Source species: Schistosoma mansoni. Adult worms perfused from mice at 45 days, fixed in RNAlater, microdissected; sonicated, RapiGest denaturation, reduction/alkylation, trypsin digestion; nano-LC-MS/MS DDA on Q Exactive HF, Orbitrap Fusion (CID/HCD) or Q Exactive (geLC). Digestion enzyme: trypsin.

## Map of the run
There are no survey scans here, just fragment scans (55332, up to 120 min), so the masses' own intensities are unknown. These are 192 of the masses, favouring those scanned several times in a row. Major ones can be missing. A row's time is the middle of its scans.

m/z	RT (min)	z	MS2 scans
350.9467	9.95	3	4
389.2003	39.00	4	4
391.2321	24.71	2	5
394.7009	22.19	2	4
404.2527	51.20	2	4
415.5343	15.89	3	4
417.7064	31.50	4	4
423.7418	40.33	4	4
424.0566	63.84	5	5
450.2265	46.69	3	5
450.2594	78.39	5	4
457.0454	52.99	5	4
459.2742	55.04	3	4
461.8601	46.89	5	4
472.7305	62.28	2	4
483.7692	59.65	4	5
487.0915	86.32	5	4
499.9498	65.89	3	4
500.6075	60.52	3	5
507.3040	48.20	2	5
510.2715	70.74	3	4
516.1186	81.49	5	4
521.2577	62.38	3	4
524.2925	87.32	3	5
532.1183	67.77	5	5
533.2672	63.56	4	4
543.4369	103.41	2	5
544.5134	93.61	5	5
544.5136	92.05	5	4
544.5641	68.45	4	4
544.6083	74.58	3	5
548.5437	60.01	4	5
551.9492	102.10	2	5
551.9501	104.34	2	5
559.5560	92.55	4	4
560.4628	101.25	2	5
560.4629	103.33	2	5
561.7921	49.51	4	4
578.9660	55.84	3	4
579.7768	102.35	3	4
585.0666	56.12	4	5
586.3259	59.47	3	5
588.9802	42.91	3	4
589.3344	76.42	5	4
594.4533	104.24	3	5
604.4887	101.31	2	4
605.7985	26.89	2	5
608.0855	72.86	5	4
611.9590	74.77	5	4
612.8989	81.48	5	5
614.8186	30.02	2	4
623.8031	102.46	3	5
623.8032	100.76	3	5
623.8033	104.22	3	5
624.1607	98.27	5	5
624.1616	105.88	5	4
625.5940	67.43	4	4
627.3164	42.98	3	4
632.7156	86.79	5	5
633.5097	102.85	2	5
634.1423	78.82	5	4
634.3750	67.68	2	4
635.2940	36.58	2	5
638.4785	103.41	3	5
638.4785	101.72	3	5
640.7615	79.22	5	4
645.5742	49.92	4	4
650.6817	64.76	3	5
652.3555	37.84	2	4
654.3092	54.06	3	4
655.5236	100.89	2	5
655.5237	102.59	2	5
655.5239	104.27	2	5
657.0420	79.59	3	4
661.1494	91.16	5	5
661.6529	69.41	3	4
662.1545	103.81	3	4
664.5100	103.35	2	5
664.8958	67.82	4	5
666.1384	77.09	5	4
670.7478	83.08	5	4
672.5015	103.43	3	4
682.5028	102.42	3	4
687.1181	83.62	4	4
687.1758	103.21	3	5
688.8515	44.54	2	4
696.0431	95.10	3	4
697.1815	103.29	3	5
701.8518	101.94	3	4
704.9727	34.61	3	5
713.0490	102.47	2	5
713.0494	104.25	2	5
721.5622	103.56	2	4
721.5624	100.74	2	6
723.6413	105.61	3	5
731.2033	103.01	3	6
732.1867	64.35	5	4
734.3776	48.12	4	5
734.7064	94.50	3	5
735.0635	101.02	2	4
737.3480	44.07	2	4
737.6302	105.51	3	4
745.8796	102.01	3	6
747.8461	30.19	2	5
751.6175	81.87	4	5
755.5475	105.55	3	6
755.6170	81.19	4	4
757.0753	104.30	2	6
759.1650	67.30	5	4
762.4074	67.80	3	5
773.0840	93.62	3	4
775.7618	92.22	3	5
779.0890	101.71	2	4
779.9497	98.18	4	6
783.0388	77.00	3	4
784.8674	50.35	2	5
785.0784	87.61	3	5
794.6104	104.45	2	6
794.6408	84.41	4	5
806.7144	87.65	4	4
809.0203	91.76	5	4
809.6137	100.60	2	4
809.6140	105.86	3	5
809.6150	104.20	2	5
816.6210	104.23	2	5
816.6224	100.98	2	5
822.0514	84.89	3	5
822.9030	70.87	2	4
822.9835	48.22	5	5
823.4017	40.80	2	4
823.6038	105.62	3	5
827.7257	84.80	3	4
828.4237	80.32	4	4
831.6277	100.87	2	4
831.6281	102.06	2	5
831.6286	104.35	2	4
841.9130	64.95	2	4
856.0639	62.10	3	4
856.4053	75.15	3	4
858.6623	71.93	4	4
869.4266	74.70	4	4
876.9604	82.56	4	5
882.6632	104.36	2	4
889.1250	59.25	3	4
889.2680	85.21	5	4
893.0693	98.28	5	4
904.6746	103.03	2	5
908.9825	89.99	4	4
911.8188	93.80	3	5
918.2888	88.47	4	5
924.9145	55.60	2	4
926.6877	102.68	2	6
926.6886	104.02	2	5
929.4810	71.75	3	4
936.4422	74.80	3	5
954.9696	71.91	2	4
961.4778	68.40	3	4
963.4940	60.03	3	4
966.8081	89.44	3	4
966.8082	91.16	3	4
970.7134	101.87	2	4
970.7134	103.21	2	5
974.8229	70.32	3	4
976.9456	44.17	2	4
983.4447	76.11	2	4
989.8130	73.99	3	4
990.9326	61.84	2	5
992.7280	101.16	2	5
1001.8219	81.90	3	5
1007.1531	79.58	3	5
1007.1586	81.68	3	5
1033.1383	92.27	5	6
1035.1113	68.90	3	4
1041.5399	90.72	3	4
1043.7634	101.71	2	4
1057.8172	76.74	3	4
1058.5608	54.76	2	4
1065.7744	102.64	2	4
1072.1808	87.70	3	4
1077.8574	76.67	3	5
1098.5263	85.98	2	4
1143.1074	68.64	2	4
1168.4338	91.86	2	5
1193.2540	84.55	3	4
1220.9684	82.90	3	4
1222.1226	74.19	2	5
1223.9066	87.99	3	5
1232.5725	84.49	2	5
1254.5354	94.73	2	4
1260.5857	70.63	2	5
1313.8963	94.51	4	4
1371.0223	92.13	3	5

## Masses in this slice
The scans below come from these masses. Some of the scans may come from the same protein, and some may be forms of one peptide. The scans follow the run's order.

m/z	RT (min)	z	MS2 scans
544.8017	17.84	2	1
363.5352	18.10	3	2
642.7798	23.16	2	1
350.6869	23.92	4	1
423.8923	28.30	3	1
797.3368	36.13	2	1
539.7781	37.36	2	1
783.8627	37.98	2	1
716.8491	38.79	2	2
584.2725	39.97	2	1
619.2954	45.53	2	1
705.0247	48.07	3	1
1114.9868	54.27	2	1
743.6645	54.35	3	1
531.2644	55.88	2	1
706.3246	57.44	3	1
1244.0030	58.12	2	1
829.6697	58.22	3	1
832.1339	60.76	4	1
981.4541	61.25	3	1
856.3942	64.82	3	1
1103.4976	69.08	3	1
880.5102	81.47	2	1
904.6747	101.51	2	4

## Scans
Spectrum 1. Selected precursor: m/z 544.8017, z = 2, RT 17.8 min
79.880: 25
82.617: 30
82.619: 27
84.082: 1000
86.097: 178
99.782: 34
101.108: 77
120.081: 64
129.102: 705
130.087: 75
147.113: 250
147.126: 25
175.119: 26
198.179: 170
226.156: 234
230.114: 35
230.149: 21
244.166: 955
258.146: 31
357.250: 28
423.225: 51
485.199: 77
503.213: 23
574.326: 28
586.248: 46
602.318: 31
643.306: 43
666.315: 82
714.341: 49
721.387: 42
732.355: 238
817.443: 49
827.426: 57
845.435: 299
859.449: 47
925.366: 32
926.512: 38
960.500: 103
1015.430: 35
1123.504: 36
First choice: KTDTQSAIPK 0.99
From: Large ribosomal subunit protein uL30 (A0A3Q0KJS8)
Marked peaks: imm K-NH3 (84.082), imm L/I (86.097), a1 (101.108), y1-H2O (129.102), y1-NH3 (130.087), y1 (147.113), y2-H2O (226.156), int(TQ) (230.114), b2 (230.149), y2 (244.166), y3 (357.250), b8++ (423.225), b6-H2O (643.306), b7-H2O (714.341), b7 (732.355), a8 (817.443), b8-H2O (827.426), b8 (845.435), y8 (859.449), y9 (960.500)

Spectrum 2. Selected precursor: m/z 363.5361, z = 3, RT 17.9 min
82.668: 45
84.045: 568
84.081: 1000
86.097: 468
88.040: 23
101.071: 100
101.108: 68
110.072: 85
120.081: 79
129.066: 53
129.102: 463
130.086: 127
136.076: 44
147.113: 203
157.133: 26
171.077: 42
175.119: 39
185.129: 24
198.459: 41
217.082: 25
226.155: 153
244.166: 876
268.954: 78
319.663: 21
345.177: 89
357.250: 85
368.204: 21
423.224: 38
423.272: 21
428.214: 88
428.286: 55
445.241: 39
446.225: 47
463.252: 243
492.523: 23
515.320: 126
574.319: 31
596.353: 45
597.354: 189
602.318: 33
Same neutral mass as scan 1, at another charge and at about the same time. The peaks in common include that scan's b8++, y1, y2 and y3.
First choice: KTDTQSAIPK 0.99
From: Large ribosomal subunit protein uL30 (A0A3Q0KJS8)
Marked peaks: imm Q-NH3 (84.045), imm K-NH3 (84.081), imm L/I (86.097), imm D (88.040), imm Q (101.071), a1 (101.108), y1-H2O (129.102), y1-NH3 (130.086), y1 (147.113), y2-H2O (226.155), y2 (244.166), b3 (345.177), y3 (357.250), b8++ (423.224), b4-H2O (428.214), y4 (428.286), b4 (446.225), y5 (515.320)

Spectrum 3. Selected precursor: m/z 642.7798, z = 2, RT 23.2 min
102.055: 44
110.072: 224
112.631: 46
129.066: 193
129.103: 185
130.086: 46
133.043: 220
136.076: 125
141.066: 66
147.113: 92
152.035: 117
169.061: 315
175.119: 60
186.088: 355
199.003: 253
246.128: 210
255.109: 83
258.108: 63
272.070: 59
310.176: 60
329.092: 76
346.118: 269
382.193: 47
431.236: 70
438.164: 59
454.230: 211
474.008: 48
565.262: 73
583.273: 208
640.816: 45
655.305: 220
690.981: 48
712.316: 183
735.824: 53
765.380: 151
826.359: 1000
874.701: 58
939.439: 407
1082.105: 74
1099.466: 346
First choice: GQC(cam)INEEGSYK 0.99
From: Fibrillin-2-like (A0A3Q0KBG5)
Marked peaks: imm E (102.055), y1-H2O (129.103), y1-NH3 (130.086), imm C(cam) (133.043), imm Y (136.076), y1 (147.113), b2-NH3 (169.061), b2 (186.088), y2 (310.176), b3-NH3 (329.092), b3 (346.118), y4 (454.230), y5-H2O (565.262), y5 (583.273), y6 (712.316), y7 (826.359), y8 (939.439), y9 (1099.466)

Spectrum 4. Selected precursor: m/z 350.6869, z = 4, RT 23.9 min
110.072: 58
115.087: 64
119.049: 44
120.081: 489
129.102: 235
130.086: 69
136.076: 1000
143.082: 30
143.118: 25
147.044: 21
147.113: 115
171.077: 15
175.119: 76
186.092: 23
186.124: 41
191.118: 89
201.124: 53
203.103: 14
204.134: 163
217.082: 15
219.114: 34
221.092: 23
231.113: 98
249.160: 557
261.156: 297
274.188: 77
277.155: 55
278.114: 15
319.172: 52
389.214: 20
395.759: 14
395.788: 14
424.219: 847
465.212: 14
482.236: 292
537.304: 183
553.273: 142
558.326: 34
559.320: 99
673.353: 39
First choice: unidentified

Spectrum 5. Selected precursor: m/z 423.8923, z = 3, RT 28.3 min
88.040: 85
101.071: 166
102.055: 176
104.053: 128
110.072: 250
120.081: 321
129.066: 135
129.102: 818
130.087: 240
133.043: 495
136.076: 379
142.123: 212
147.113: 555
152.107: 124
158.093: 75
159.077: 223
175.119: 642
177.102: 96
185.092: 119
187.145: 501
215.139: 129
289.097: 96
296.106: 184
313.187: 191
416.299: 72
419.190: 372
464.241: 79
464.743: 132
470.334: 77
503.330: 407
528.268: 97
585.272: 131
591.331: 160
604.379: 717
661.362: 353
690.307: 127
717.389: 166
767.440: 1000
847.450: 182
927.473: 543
First choice: LTGAC(cam)YTSLKR 0.99
From: Fibrillin-2-like (A0A3Q0KBG5)
Marked peaks: int(GA-CO) (101.071), int(GA) (129.066), imm C(cam) (133.043), imm Y (136.076), y1-NH3 (158.093), int(TG) (159.077), y1 (175.119), a2 (187.145), b2 (215.139), int(GAC(cam)) (289.097), y3 (416.299), y7++ (464.241), y4 (503.330), y9++ (528.268), y5 (604.379), y6 (767.440), y7 (927.473)

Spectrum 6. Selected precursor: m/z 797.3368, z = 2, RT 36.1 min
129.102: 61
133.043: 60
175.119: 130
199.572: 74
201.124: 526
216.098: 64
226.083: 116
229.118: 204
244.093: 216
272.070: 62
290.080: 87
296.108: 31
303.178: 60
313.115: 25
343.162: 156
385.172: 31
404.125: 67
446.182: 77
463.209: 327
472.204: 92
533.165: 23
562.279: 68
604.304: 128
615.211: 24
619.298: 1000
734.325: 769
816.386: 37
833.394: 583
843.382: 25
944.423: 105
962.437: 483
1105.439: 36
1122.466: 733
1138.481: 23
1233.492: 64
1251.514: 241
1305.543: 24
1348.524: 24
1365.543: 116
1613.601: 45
First choice: DINEC(cam)EVDGVC(cam)QR 0.99
From: Fibrillin-2-like (A0A3Q0KBG5)
Marked peaks: imm C(cam) (133.043), y1 (175.119), a2 (201.124), int(NE-CO) (216.098), int(NE-H2O) (226.083), b2 (229.118), int(NE) (244.093), int(EC(cam)-H2O) (272.070), int(EC(cam)) (290.080), y2 (303.178), b3 (343.162), int(NEC(cam)) (404.125), y3-NH3 (446.182), y3 (463.209), b4 (472.204), int(NEC(cam)E) (533.165), y4 (562.279), b5-NH3 (615.211), y5 (619.298), y6 (734.325), y7 (833.394), y8-H2O (944.423), y8 (962.437), y9-NH3 (1105.439), y9 (1122.466), y10-H2O (1233.492), y10 (1251.514), y11-NH3 (1348.524), y11 (1365.543)

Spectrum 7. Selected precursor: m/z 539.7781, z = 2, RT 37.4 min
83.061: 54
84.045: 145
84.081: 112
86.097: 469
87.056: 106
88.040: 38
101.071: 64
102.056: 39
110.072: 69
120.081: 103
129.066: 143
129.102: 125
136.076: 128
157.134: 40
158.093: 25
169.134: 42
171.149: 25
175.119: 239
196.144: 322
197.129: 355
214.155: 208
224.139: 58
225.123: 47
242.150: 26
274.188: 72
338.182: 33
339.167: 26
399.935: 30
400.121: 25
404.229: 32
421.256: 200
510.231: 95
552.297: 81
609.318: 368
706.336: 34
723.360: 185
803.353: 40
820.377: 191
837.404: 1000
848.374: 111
First choice: QINNGMFVR 0.99
From: Large ribosomal subunit protein uL30 (A0A3Q0KJS8)
Marked peaks: imm Q-NH3 (84.045), imm L/I (86.097), imm N (87.056), a1 (101.071), imm F (120.081), y1-NH3 (158.093), y1 (175.119), a2 (214.155), b2-H2O (224.139), b2-NH3 (225.123), b2 (242.150), y2 (274.188), b3-H2O (338.182), b3-NH3 (339.167), y3-NH3 (404.229), y3 (421.256), b5-NH3 (510.231), y4 (552.297), y5 (609.318), y6-NH3 (706.336), y6 (723.360), y7-NH3 (820.377), y7 (837.404)

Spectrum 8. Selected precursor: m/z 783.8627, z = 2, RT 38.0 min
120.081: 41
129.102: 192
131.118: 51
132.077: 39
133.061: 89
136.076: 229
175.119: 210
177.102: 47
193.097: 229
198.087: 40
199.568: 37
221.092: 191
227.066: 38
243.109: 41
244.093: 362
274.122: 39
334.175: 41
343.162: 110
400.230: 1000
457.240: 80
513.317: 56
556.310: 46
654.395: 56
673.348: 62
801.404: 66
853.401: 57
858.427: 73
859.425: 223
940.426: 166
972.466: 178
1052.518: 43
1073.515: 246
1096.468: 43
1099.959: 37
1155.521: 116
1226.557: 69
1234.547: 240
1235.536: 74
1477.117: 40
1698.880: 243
First choice: GYLC(cam)TNGQC(cam)IPAGR 0.99
From: Fibrillin-2-like (A0A3Q0KBG5)
Marked peaks: imm Y (136.076), y1 (175.119), a2 (193.097), b2 (221.092), int(LC(cam)) (274.122), b3 (334.175), y4 (400.230), y5 (513.317), y6 (673.348), y7 (801.404), y8 (858.427), y9 (972.466), y10 (1073.515)
Looks chimeric with: DQVASQSGMSFGAQR, charge 2, m/z 784.86; its peaks: b2 (244.093), b3 (343.162), y8 (853.401), y9 (940.426), y11 (1155.521), y12 (1226.557)

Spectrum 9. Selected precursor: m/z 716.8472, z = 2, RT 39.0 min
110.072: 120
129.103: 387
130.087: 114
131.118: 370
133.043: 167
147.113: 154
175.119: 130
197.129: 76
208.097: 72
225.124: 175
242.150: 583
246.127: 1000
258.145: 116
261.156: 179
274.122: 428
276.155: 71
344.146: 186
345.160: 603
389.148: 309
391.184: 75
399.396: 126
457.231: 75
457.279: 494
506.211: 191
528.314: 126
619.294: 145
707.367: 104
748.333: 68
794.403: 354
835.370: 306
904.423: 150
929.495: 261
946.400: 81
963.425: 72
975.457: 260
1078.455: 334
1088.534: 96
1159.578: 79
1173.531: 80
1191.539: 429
First choice: LQIDQSEIDDEK 0.99
From: Fibrillin-2-like (A0A3Q0KBG5)
Marked peaks: y1-H2O (129.103), y1-NH3 (130.087), y1 (147.113), b2-NH3 (225.124), b2 (242.150), y2-H2O (258.145), y2 (276.155), int(IDD) (344.146), y3 (391.184), y4 (506.211), y5 (619.294), y6 (748.333), y7 (835.370), y8-NH3 (946.400), y8 (963.425), y9 (1078.455), y10-H2O (1173.531), y10 (1191.539)
Looks chimeric with: C(cam)LALATC(cam)DAPVNK, charge 2, m/z 716.85; its peaks: y2 (261.156), b2 (274.122), b3 (345.160), y4 (457.279), y5 (528.314), y8 (904.423), y9 (975.457), y11 (1159.578)

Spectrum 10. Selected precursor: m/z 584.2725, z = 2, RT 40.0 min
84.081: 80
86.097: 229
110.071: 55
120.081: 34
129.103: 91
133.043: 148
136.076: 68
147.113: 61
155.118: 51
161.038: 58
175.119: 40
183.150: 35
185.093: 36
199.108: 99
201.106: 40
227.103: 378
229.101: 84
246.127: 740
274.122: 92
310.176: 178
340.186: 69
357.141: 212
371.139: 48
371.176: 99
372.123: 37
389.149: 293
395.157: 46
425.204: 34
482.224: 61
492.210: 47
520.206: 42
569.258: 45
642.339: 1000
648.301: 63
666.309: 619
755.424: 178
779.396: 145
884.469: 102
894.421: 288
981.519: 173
First choice: C(cam)IDLPSGDYK 0.99
From: Fibrillin-2-like (A0A3Q0KBG5)
Marked peaks: imm K-NH3 (84.081), imm L/I (86.097), y1-H2O (129.103), a1 (133.043), imm Y (136.076), y1 (147.113), int(PS) (185.093), a2 (246.127), b2 (274.122), y2 (310.176), int(PSGD) (357.141), b3-H2O (371.139), b3 (389.149), y3 (425.204), y4 (482.224), int(PSGDY) (520.206), y5 (569.258), y6-H2O (648.301), y6 (666.309), y7 (779.396), y8 (894.421)
Looks chimeric with: ANPEIPIC(cam)PR, charge 2, m/z 583.80; its peaks: y1 (175.119), y5 (642.339), y6 (755.424), y7 (884.469), y8 (981.519)

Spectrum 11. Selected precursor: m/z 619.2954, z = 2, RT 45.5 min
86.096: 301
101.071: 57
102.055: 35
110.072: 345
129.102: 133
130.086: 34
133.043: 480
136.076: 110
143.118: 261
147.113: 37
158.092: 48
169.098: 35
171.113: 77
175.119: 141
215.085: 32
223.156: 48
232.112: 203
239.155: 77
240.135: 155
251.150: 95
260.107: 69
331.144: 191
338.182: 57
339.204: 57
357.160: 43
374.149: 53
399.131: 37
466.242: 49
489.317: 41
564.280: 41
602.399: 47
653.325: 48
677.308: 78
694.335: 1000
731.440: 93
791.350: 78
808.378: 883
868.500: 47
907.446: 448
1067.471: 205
First choice: GLC(cam)VNPMQYR 0.99
From: Fibrillin-2-like (A0A3Q0KBG5)
Marked peaks: imm L/I (86.096), imm Q (101.071), imm C(cam) (133.043), imm Y (136.076), a2 (143.118), y1-NH3 (158.092), b2 (171.113), y1 (175.119), int(C(cam)V-CO) (232.112), int(C(cam)V) (260.107), b3 (331.144), y2 (338.182), int(PMQ) (357.160), int(C(cam)VN) (374.149), y3 (466.242), y5-NH3 (677.308), y5 (694.335), y6-NH3 (791.350), y6 (808.378), y7 (907.446), y8 (1067.471)
Looks chimeric with: HLTETATQATSVTTHIVESSQHEIVSKR, charge 5, m/z 618.92; its peaks: b2 (251.150), y4 (489.317), y5 (602.399), b6 (653.325), y6 (731.440), y7 (868.500)

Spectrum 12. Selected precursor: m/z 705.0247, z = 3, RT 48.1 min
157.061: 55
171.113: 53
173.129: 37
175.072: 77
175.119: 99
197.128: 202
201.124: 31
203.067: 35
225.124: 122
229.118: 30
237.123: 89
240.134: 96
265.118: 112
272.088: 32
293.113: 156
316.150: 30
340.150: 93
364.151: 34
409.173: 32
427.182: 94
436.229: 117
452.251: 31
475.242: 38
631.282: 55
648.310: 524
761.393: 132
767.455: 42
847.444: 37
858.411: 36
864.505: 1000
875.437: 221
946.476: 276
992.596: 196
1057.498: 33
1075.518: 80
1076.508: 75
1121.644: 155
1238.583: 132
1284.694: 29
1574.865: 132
First choice: (pyro)-QLDSSDVTYEKPTQLHLR 0.99
From: Fibrillin-2-like (A0A3Q0KBG5)
Marked peaks: int(SS-H2O) (157.061), int(VT-CO) (173.129), int(SS) (175.072), y1 (175.119), a2 (197.128), int(VT) (201.124), int(DS) (203.067), b2 (225.124), int(LD) (229.118), int(TY-CO) (237.123), int(TY) (265.118), int(YE) (293.113), int(LDS) (316.150), b3 (340.150), b4-H2O (409.173), b4 (427.182), y6 (767.455), y7 (864.505), y8 (992.596), y9 (1121.644)

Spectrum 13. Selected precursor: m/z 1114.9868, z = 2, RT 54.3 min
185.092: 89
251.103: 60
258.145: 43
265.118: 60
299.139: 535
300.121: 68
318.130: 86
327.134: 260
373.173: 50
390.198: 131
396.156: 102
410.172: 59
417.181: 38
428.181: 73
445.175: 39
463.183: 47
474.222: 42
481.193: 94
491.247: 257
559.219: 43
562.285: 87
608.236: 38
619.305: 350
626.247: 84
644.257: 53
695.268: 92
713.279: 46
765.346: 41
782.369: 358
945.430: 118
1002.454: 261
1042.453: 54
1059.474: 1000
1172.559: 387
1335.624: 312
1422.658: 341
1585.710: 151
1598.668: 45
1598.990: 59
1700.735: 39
First choice: YYTTDYSYIGGYYGATNEK 0.99
From: Dipeptidyl peptidase 1 (G4VG42)
Marked peaks: int(YS) (251.103), y2-H2O (258.145), int(YT) (265.118), a2 (299.139), int(TTD-H2O) (300.121), int(TTD) (318.130), b2 (327.134), y3-NH3 (373.173), y3 (390.198), b3-H2O (410.172), b3 (428.181), y4-NH3 (474.222), int(YTTD) (481.193), y4 (491.247), y5 (562.285), y6 (619.305), b5-H2O (626.247), b5 (644.257), y7-NH3 (765.346), y7 (782.369), y8 (945.430), y9 (1002.454), y10-NH3 (1042.453), y10 (1059.474), y11 (1172.559), y12 (1335.624), y13 (1422.658), y14 (1585.710), y15 (1700.735)

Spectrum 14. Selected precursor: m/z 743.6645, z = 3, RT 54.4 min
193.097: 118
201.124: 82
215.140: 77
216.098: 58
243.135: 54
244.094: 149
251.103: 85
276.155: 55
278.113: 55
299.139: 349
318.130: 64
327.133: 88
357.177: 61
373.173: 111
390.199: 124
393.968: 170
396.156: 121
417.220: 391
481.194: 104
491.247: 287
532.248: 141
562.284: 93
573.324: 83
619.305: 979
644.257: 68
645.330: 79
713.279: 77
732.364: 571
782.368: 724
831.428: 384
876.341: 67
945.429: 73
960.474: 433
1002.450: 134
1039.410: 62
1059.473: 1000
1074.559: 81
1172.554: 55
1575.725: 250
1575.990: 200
The same neutral mass as scan 13, in a different charge state and at about the same time. Recurring here: that scan's y4, y5, y6, y7, y8, y9, y10 and y11.
First choice: YYTTDYSYIGGYYGATNEK 0.99
From: Dipeptidyl peptidase 1 (G4VG42)
Marked peaks: int(TN) (216.098), int(NE) (244.094), int(YS) (251.103), y2 (276.155), int(GGY) (278.113), a2 (299.139), int(TTD) (318.130), b2 (327.133), y3-NH3 (373.173), y3 (390.199), int(YTTD) (481.194), y4 (491.247), y5 (562.284), y6 (619.305), b5 (644.257), y7 (782.368), b7-H2O (876.341), y8 (945.429), y9 (1002.450), b8-H2O (1039.410), y10 (1059.473), y11 (1172.554)

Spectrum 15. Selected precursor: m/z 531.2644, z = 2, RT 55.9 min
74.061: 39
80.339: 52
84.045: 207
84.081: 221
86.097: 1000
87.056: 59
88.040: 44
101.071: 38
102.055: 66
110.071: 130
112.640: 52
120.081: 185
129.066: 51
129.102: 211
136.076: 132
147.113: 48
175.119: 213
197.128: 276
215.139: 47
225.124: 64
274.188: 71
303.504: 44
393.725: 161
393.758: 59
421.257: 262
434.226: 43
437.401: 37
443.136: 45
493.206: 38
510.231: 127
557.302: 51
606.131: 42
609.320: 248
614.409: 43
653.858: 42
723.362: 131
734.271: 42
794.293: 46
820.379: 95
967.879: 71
Compared with scan 7, the neutral mass is about 17.03 Da lighter. Shared peaks include scan 7's y1, y2, y3, y5 and y6. Shifted by that mass: that scan's b2 to 225.124.
First choice: (pyro)-QINNGMFVR 0.99
From: Large ribosomal subunit protein uL30 (A0A3Q0KJS8)
Marked peaks: a1 (84.045), imm L/I (86.097), imm N (87.056), imm Q (101.071), imm F (120.081), y1 (175.119), a2 (197.128), b2 (225.124), y2 (274.188), y3 (421.257), b5-NH3 (493.206), b5 (510.231), y5 (609.320), y6 (723.362), y7-NH3 (820.379)

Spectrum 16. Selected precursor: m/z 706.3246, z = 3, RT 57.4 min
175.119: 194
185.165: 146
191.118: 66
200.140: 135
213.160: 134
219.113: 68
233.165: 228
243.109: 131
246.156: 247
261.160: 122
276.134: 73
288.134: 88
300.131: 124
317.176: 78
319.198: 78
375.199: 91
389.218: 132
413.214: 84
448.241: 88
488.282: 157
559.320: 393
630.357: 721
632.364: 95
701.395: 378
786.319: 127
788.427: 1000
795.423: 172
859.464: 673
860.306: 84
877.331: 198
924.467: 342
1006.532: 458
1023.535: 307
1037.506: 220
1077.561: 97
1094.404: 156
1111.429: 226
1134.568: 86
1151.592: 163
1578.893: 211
First choice: NQGIC(cam)GSC(cam)YAFASAAALEAR 0.99
From: Dipeptidyl peptidase 1 (G4VG42)
Marked peaks: y1 (175.119), int(AF-CO) (191.118), int(AF) (219.113), b2 (243.109), y2 (246.156), b3 (300.131), y3 (375.199), b4 (413.214), y4 (488.282), y5 (559.320), y6 (630.357), y7 (701.395), y8 (788.427), y9 (859.464), b8-NH3 (860.306), b8 (877.331), y10 (1006.532), y11 (1077.561), b10-NH3 (1094.404), b10 (1111.429)

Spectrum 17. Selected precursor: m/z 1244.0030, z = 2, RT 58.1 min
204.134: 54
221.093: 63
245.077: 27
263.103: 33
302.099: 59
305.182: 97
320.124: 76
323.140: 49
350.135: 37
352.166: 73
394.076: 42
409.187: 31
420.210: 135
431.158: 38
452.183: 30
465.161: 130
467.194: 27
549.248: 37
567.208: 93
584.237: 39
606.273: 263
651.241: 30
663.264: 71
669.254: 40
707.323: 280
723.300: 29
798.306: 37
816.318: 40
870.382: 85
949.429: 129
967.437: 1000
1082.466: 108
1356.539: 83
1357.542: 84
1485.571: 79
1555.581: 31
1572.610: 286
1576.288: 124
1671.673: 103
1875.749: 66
First choice: YGEDFGFVSENC(cam)DPYTGEDTGK 0.99
From: Dipeptidyl peptidase 1 (G4VG42)
Marked peaks: y2 (204.134), b2 (221.093), int(ED) (245.077), int(DF) (263.103), int(GED) (302.099), y3 (305.182), int(DFG) (320.124), b3 (350.135), int(FGF) (352.166), y4 (420.210), b4 (465.161), int(DFGF) (467.194), y5 (549.248), y6 (606.273), b6-H2O (651.241), int(PYTGED) (663.264), b6 (669.254), y7 (707.323), b7-H2O (798.306), b7 (816.318), y8 (870.382), y9-H2O (949.429), y9 (967.437), y10 (1082.466), y12 (1356.539), y12 isotope (1357.542), y13 (1485.571), y14-NH3 (1555.581), y14 (1572.610), y15 (1671.673), y17 (1875.749)

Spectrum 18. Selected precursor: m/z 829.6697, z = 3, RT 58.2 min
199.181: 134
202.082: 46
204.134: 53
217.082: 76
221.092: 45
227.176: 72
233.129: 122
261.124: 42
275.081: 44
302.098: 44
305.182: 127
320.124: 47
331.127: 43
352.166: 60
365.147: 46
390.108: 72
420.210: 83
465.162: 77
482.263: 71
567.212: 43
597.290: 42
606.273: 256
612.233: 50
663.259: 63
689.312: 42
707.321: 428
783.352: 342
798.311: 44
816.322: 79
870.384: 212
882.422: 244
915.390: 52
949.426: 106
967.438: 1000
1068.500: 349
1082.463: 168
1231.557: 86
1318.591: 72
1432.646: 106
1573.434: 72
Same neutral mass as scan 17, in a different charge state and at about the same time. Recurring here: that scan's y2, y3, y4, y6, y7, y8, y9 and y10.
First choice: YGEDFGFVSENC(cam)DPYTGEDTGK 0.99
From: Dipeptidyl peptidase 1 (G4VG42)
Marked peaks: y2 (204.134), int(SE) (217.082), b2 (221.092), int(PY-CO) (233.129), int(PY) (261.124), int(NC(cam)) (275.081), int(GED) (302.098), y3 (305.182), int(DFG) (320.124), int(SEN) (331.127), int(FGF) (352.166), int(NC(cam)D) (390.108), y4 (420.210), b4 (465.162), y6 (606.273), b5 (612.233), int(PYTGED) (663.259), y7-H2O (689.312), y7 (707.321), b7-H2O (798.311), b7 (816.322), y8 (870.384), b8 (915.390), y9-H2O (949.426), y9 (967.438), y10 (1082.463)
Looks chimeric with: ILNSYWVGEDSTFK, charge 2, m/z 829.91; its peaks: b2 (227.176), y4 (482.263), y5 (597.290), y7 (783.352), y8 (882.422), y9 (1068.500), y10 (1231.557), y11 (1318.591), y12 (1432.646)

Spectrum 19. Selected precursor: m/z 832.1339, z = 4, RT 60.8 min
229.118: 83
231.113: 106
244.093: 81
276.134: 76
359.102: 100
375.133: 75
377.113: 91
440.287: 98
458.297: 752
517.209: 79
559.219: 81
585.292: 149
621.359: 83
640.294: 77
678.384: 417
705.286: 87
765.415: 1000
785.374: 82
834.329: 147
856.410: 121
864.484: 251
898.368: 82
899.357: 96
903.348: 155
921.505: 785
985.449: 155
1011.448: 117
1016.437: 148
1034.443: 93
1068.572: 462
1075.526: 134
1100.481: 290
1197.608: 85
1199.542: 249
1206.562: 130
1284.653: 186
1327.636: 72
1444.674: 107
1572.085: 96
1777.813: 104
First choice: QFNPDNEALINEYFSSEKVDEAAEHC(cam)LR 0.90
From: Uncharacterized protein (A0A5K4F889)
Marked peaks: b2 (276.134), y4 (585.292), int(PDNEAL) (640.294), y6 (785.374), y7 (856.410), b8-H2O (898.368), b8-NH3 (899.357), y8 (985.449), b9-H2O (1011.448), y9 (1100.481), y10 (1199.542), y11 (1327.636), y15 (1777.813)

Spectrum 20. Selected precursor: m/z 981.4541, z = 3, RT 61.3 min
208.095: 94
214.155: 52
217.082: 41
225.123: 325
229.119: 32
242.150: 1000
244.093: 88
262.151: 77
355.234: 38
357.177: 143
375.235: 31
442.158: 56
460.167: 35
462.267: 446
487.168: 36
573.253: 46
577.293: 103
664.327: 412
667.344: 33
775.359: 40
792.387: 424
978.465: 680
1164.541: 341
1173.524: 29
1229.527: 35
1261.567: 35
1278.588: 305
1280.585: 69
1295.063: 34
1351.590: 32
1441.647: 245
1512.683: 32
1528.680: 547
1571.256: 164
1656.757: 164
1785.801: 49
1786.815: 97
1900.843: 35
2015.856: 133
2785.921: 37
Relative to scan 9, the neutral mass is about 1509.66 Da heavier. The peaks in common include scan 9's b2. Shifted by that mass: scan 9's y3 to 1900.843 (y15 here), y4 to 2015.856 (y16 here).
First choice: LQIDQSEIDDEKSYNWWQSDSLSR 0.99
From: Fibrillin-2-like (A0A3Q0KBG5)
Marked peaks: a2 (214.155), int(SE) (217.082), b2-NH3 (225.123), int(ID) (229.119), b2 (242.150), int(DQ) (244.093), y2 (262.151), b3 (355.234), int(QID) (357.177), y3 (375.235), int(DQSE) (460.167), y4 (462.267), y5 (577.293), y6 (664.327), b6-H2O (667.344), y7-NH3 (775.359), y7 (792.387), y8 (978.465), y9 (1164.541), y10-NH3 (1261.567), y10 (1278.588), y11 (1441.647), y12 (1528.680), y15 (1900.843), y16 (2015.856)

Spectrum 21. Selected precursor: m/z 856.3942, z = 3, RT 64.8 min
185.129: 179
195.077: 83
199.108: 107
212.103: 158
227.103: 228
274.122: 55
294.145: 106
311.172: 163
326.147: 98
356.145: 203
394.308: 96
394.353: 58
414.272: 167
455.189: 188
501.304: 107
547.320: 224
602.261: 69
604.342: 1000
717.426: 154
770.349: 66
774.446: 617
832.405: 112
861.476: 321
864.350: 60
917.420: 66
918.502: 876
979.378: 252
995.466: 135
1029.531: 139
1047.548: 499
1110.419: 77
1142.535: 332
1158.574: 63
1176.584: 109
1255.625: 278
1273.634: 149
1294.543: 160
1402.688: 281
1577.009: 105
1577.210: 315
First choice: AIMPNNEFFDDPEEGSGLGGTTLR 0.99
From: Histone deacetylase (HDAC1, A5H658)
Marked peaks: b2 (185.129), int(PE-CO) (199.108), int(PE) (227.103), int(PNN) (326.147), int(PEE) (356.145), int(PNNE) (455.189), y5 (547.320), int(PNNEF) (602.261), y6 (604.342), y7 (717.426), b7 (770.349), y8 (774.446), y9 (861.476), b8 (917.420), y10 (918.502), y11-H2O (1029.531), y11 (1047.548), y12-H2O (1158.574), y12 (1176.584), y13-H2O (1255.625), y13 (1273.634), b11 (1294.543)
Looks chimeric with: NPVFLFYSEDSPGIK, charge 2, m/z 856.93; its peaks: b2 (212.103), b3 (311.172), y4 (414.272), y5 (501.304), y8 (832.405), y9 (995.466), y10 (1142.535), y12 (1402.688)

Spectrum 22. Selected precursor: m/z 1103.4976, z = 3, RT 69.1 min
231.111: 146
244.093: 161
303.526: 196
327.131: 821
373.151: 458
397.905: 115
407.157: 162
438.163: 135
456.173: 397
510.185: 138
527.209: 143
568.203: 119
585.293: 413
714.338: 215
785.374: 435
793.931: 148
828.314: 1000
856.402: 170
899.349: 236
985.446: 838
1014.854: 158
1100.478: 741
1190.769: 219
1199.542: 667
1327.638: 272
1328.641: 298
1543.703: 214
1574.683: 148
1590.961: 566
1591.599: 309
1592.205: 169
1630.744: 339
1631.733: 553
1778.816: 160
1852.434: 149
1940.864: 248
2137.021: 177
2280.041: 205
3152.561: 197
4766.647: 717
Against scan 19, the neutral mass is about 17.04 Da lighter. The peaks in common include scan 19's y4, y6, y7, y8, y9, y10 and y11.
First choice: (pyro)-QFNPDNEALINEYFSSEKVDEAAEHC(cam)LR 0.99
From: Uncharacterized protein (A0A5K4F889)
Marked peaks: a2 (231.111), int(NE) (244.093), int(NPD) (327.131), b3 (373.151), int(NEY) (407.157), int(PDNE) (456.173), int(EYFS) (527.209), b5-NH3 (568.203), y4 (585.293), y5 (714.338), y6 (785.374), b7 (828.314), y7 (856.402), b8 (899.349), y8 (985.446), y9 (1100.478), y10 (1199.542), y11 (1327.638), y11 isotope (1328.641), y13 (1543.703), y14 (1630.744), y14 isotope (1631.733), y16 (1940.864), y19-NH3 (2280.041)

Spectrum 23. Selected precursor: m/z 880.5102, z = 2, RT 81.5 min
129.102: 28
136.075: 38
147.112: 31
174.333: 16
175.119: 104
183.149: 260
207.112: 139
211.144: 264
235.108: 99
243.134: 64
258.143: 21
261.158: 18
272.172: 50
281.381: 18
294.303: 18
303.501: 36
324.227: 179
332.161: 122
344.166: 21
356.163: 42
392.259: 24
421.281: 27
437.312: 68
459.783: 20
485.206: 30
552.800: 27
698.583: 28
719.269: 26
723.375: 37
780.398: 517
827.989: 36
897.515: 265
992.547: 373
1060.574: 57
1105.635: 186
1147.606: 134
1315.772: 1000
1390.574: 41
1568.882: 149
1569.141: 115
First choice: SFPLPLLLVGGGGYTIR 0.99
From: Histone deacetylase (HDAC1, A5H658)
Marked peaks: imm Y (136.075), y1 (175.119), int(PL-CO) (183.149), a2 (207.112), int(PL) (211.144), b2 (235.108), int(LPL) (324.227), b3 (332.161), int(PLPL) (421.281), int(LPLL) (437.312), y7 (723.375), y8 (780.398), y16-H2O++ (827.989), y10 (992.547), y11 (1105.635), y13 (1315.772)

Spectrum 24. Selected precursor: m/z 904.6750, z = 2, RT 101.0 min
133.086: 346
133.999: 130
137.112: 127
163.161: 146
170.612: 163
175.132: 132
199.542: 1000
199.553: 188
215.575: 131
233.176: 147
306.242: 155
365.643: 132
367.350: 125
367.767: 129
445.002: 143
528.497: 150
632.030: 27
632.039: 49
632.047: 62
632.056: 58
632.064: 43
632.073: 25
First choice: no peptide assigned

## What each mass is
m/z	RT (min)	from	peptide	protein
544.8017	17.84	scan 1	KTDTQSAIPK	Large ribosomal subunit protein uL30 (A0A3Q0KJS8)
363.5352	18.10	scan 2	KTDTQSAIPK	Large ribosomal subunit protein uL30 (A0A3Q0KJS8)
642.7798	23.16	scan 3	GQC(cam)INEEGSYK	Fibrillin-2-like (A0A3Q0KBG5)
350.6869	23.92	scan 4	not assigned	-
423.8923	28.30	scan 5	LTGAC(cam)YTSLKR	Fibrillin-2-like (A0A3Q0KBG5)
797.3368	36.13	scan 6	DINEC(cam)EVDGVC(cam)QR	Fibrillin-2-like (A0A3Q0KBG5)
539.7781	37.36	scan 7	QINNGMFVR	Large ribosomal subunit protein uL30 (A0A3Q0KJS8)
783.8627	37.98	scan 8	GYLC(cam)TNGQC(cam)IPAGR	Fibrillin-2-like (A0A3Q0KBG5)
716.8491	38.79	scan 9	LQIDQSEIDDEK	Fibrillin-2-like (A0A3Q0KBG5)
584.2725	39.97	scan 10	C(cam)IDLPSGDYK	Fibrillin-2-like (A0A3Q0KBG5)
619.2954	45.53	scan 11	GLC(cam)VNPMQYR	Fibrillin-2-like (A0A3Q0KBG5)
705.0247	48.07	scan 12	(pyro)-QLDSSDVTYEKPTQLHLR	Fibrillin-2-like (A0A3Q0KBG5)
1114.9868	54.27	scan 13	YYTTDYSYIGGYYGATNEK	Dipeptidyl peptidase 1 (G4VG42)
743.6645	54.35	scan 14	YYTTDYSYIGGYYGATNEK	Dipeptidyl peptidase 1 (G4VG42)
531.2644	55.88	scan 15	(pyro)-QINNGMFVR	Large ribosomal subunit protein uL30 (A0A3Q0KJS8)
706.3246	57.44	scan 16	NQGIC(cam)GSC(cam)YAFASAAALEAR	Dipeptidyl peptidase 1 (G4VG42)
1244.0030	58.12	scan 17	YGEDFGFVSENC(cam)DPYTGEDTGK	Dipeptidyl peptidase 1 (G4VG42)
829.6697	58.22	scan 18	YGEDFGFVSENC(cam)DPYTGEDTGK	Dipeptidyl peptidase 1 (G4VG42)
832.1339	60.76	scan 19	QFNPDNEALINEYFSSEKVDEAAEHC(cam)LR	Uncharacterized protein (A0A5K4F889)
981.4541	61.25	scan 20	LQIDQSEIDDEKSYNWWQSDSLSR	Fibrillin-2-like (A0A3Q0KBG5)
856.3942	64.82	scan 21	AIMPNNEFFDDPEEGSGLGGTTLR	HDAC1
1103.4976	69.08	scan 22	(pyro)-QFNPDNEALINEYFSSEKVDEAAEHC(cam)LR	Uncharacterized protein (A0A5K4F889)
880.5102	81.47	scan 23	SFPLPLLLVGGGGYTIR	HDAC1
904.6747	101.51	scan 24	not assigned	-

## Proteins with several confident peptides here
- Scans 1, 2, 7 and 15: 2 peptides of Large ribosomal subunit protein uL30 (A0A3Q0KJS8). These scans cover residues 6-15 and 121-129 of its 252 residues.
- Scans 3, 5, 6, 8, 9, 10, 11, 12 and 20: 9 peptides of Fibrillin-2-like (A0A3Q0KBG5). These scans cover residues 133-153, 202-225, 262-271, 347-360, 465-488 and 503-520 of its 690 residues.
- Scans 13, 14, 16, 17 and 18: 3 peptides of Dipeptidyl peptidase 1 (G4VG42). These scans cover residues 241-260, 300-321 and 331-349 of its 455 residues.
- Scans 21 and 23: 2 peptides of Histone deacetylase (HDAC1, A5H658). These scans cover residues 288-304 and 414-437 of its 517 residues.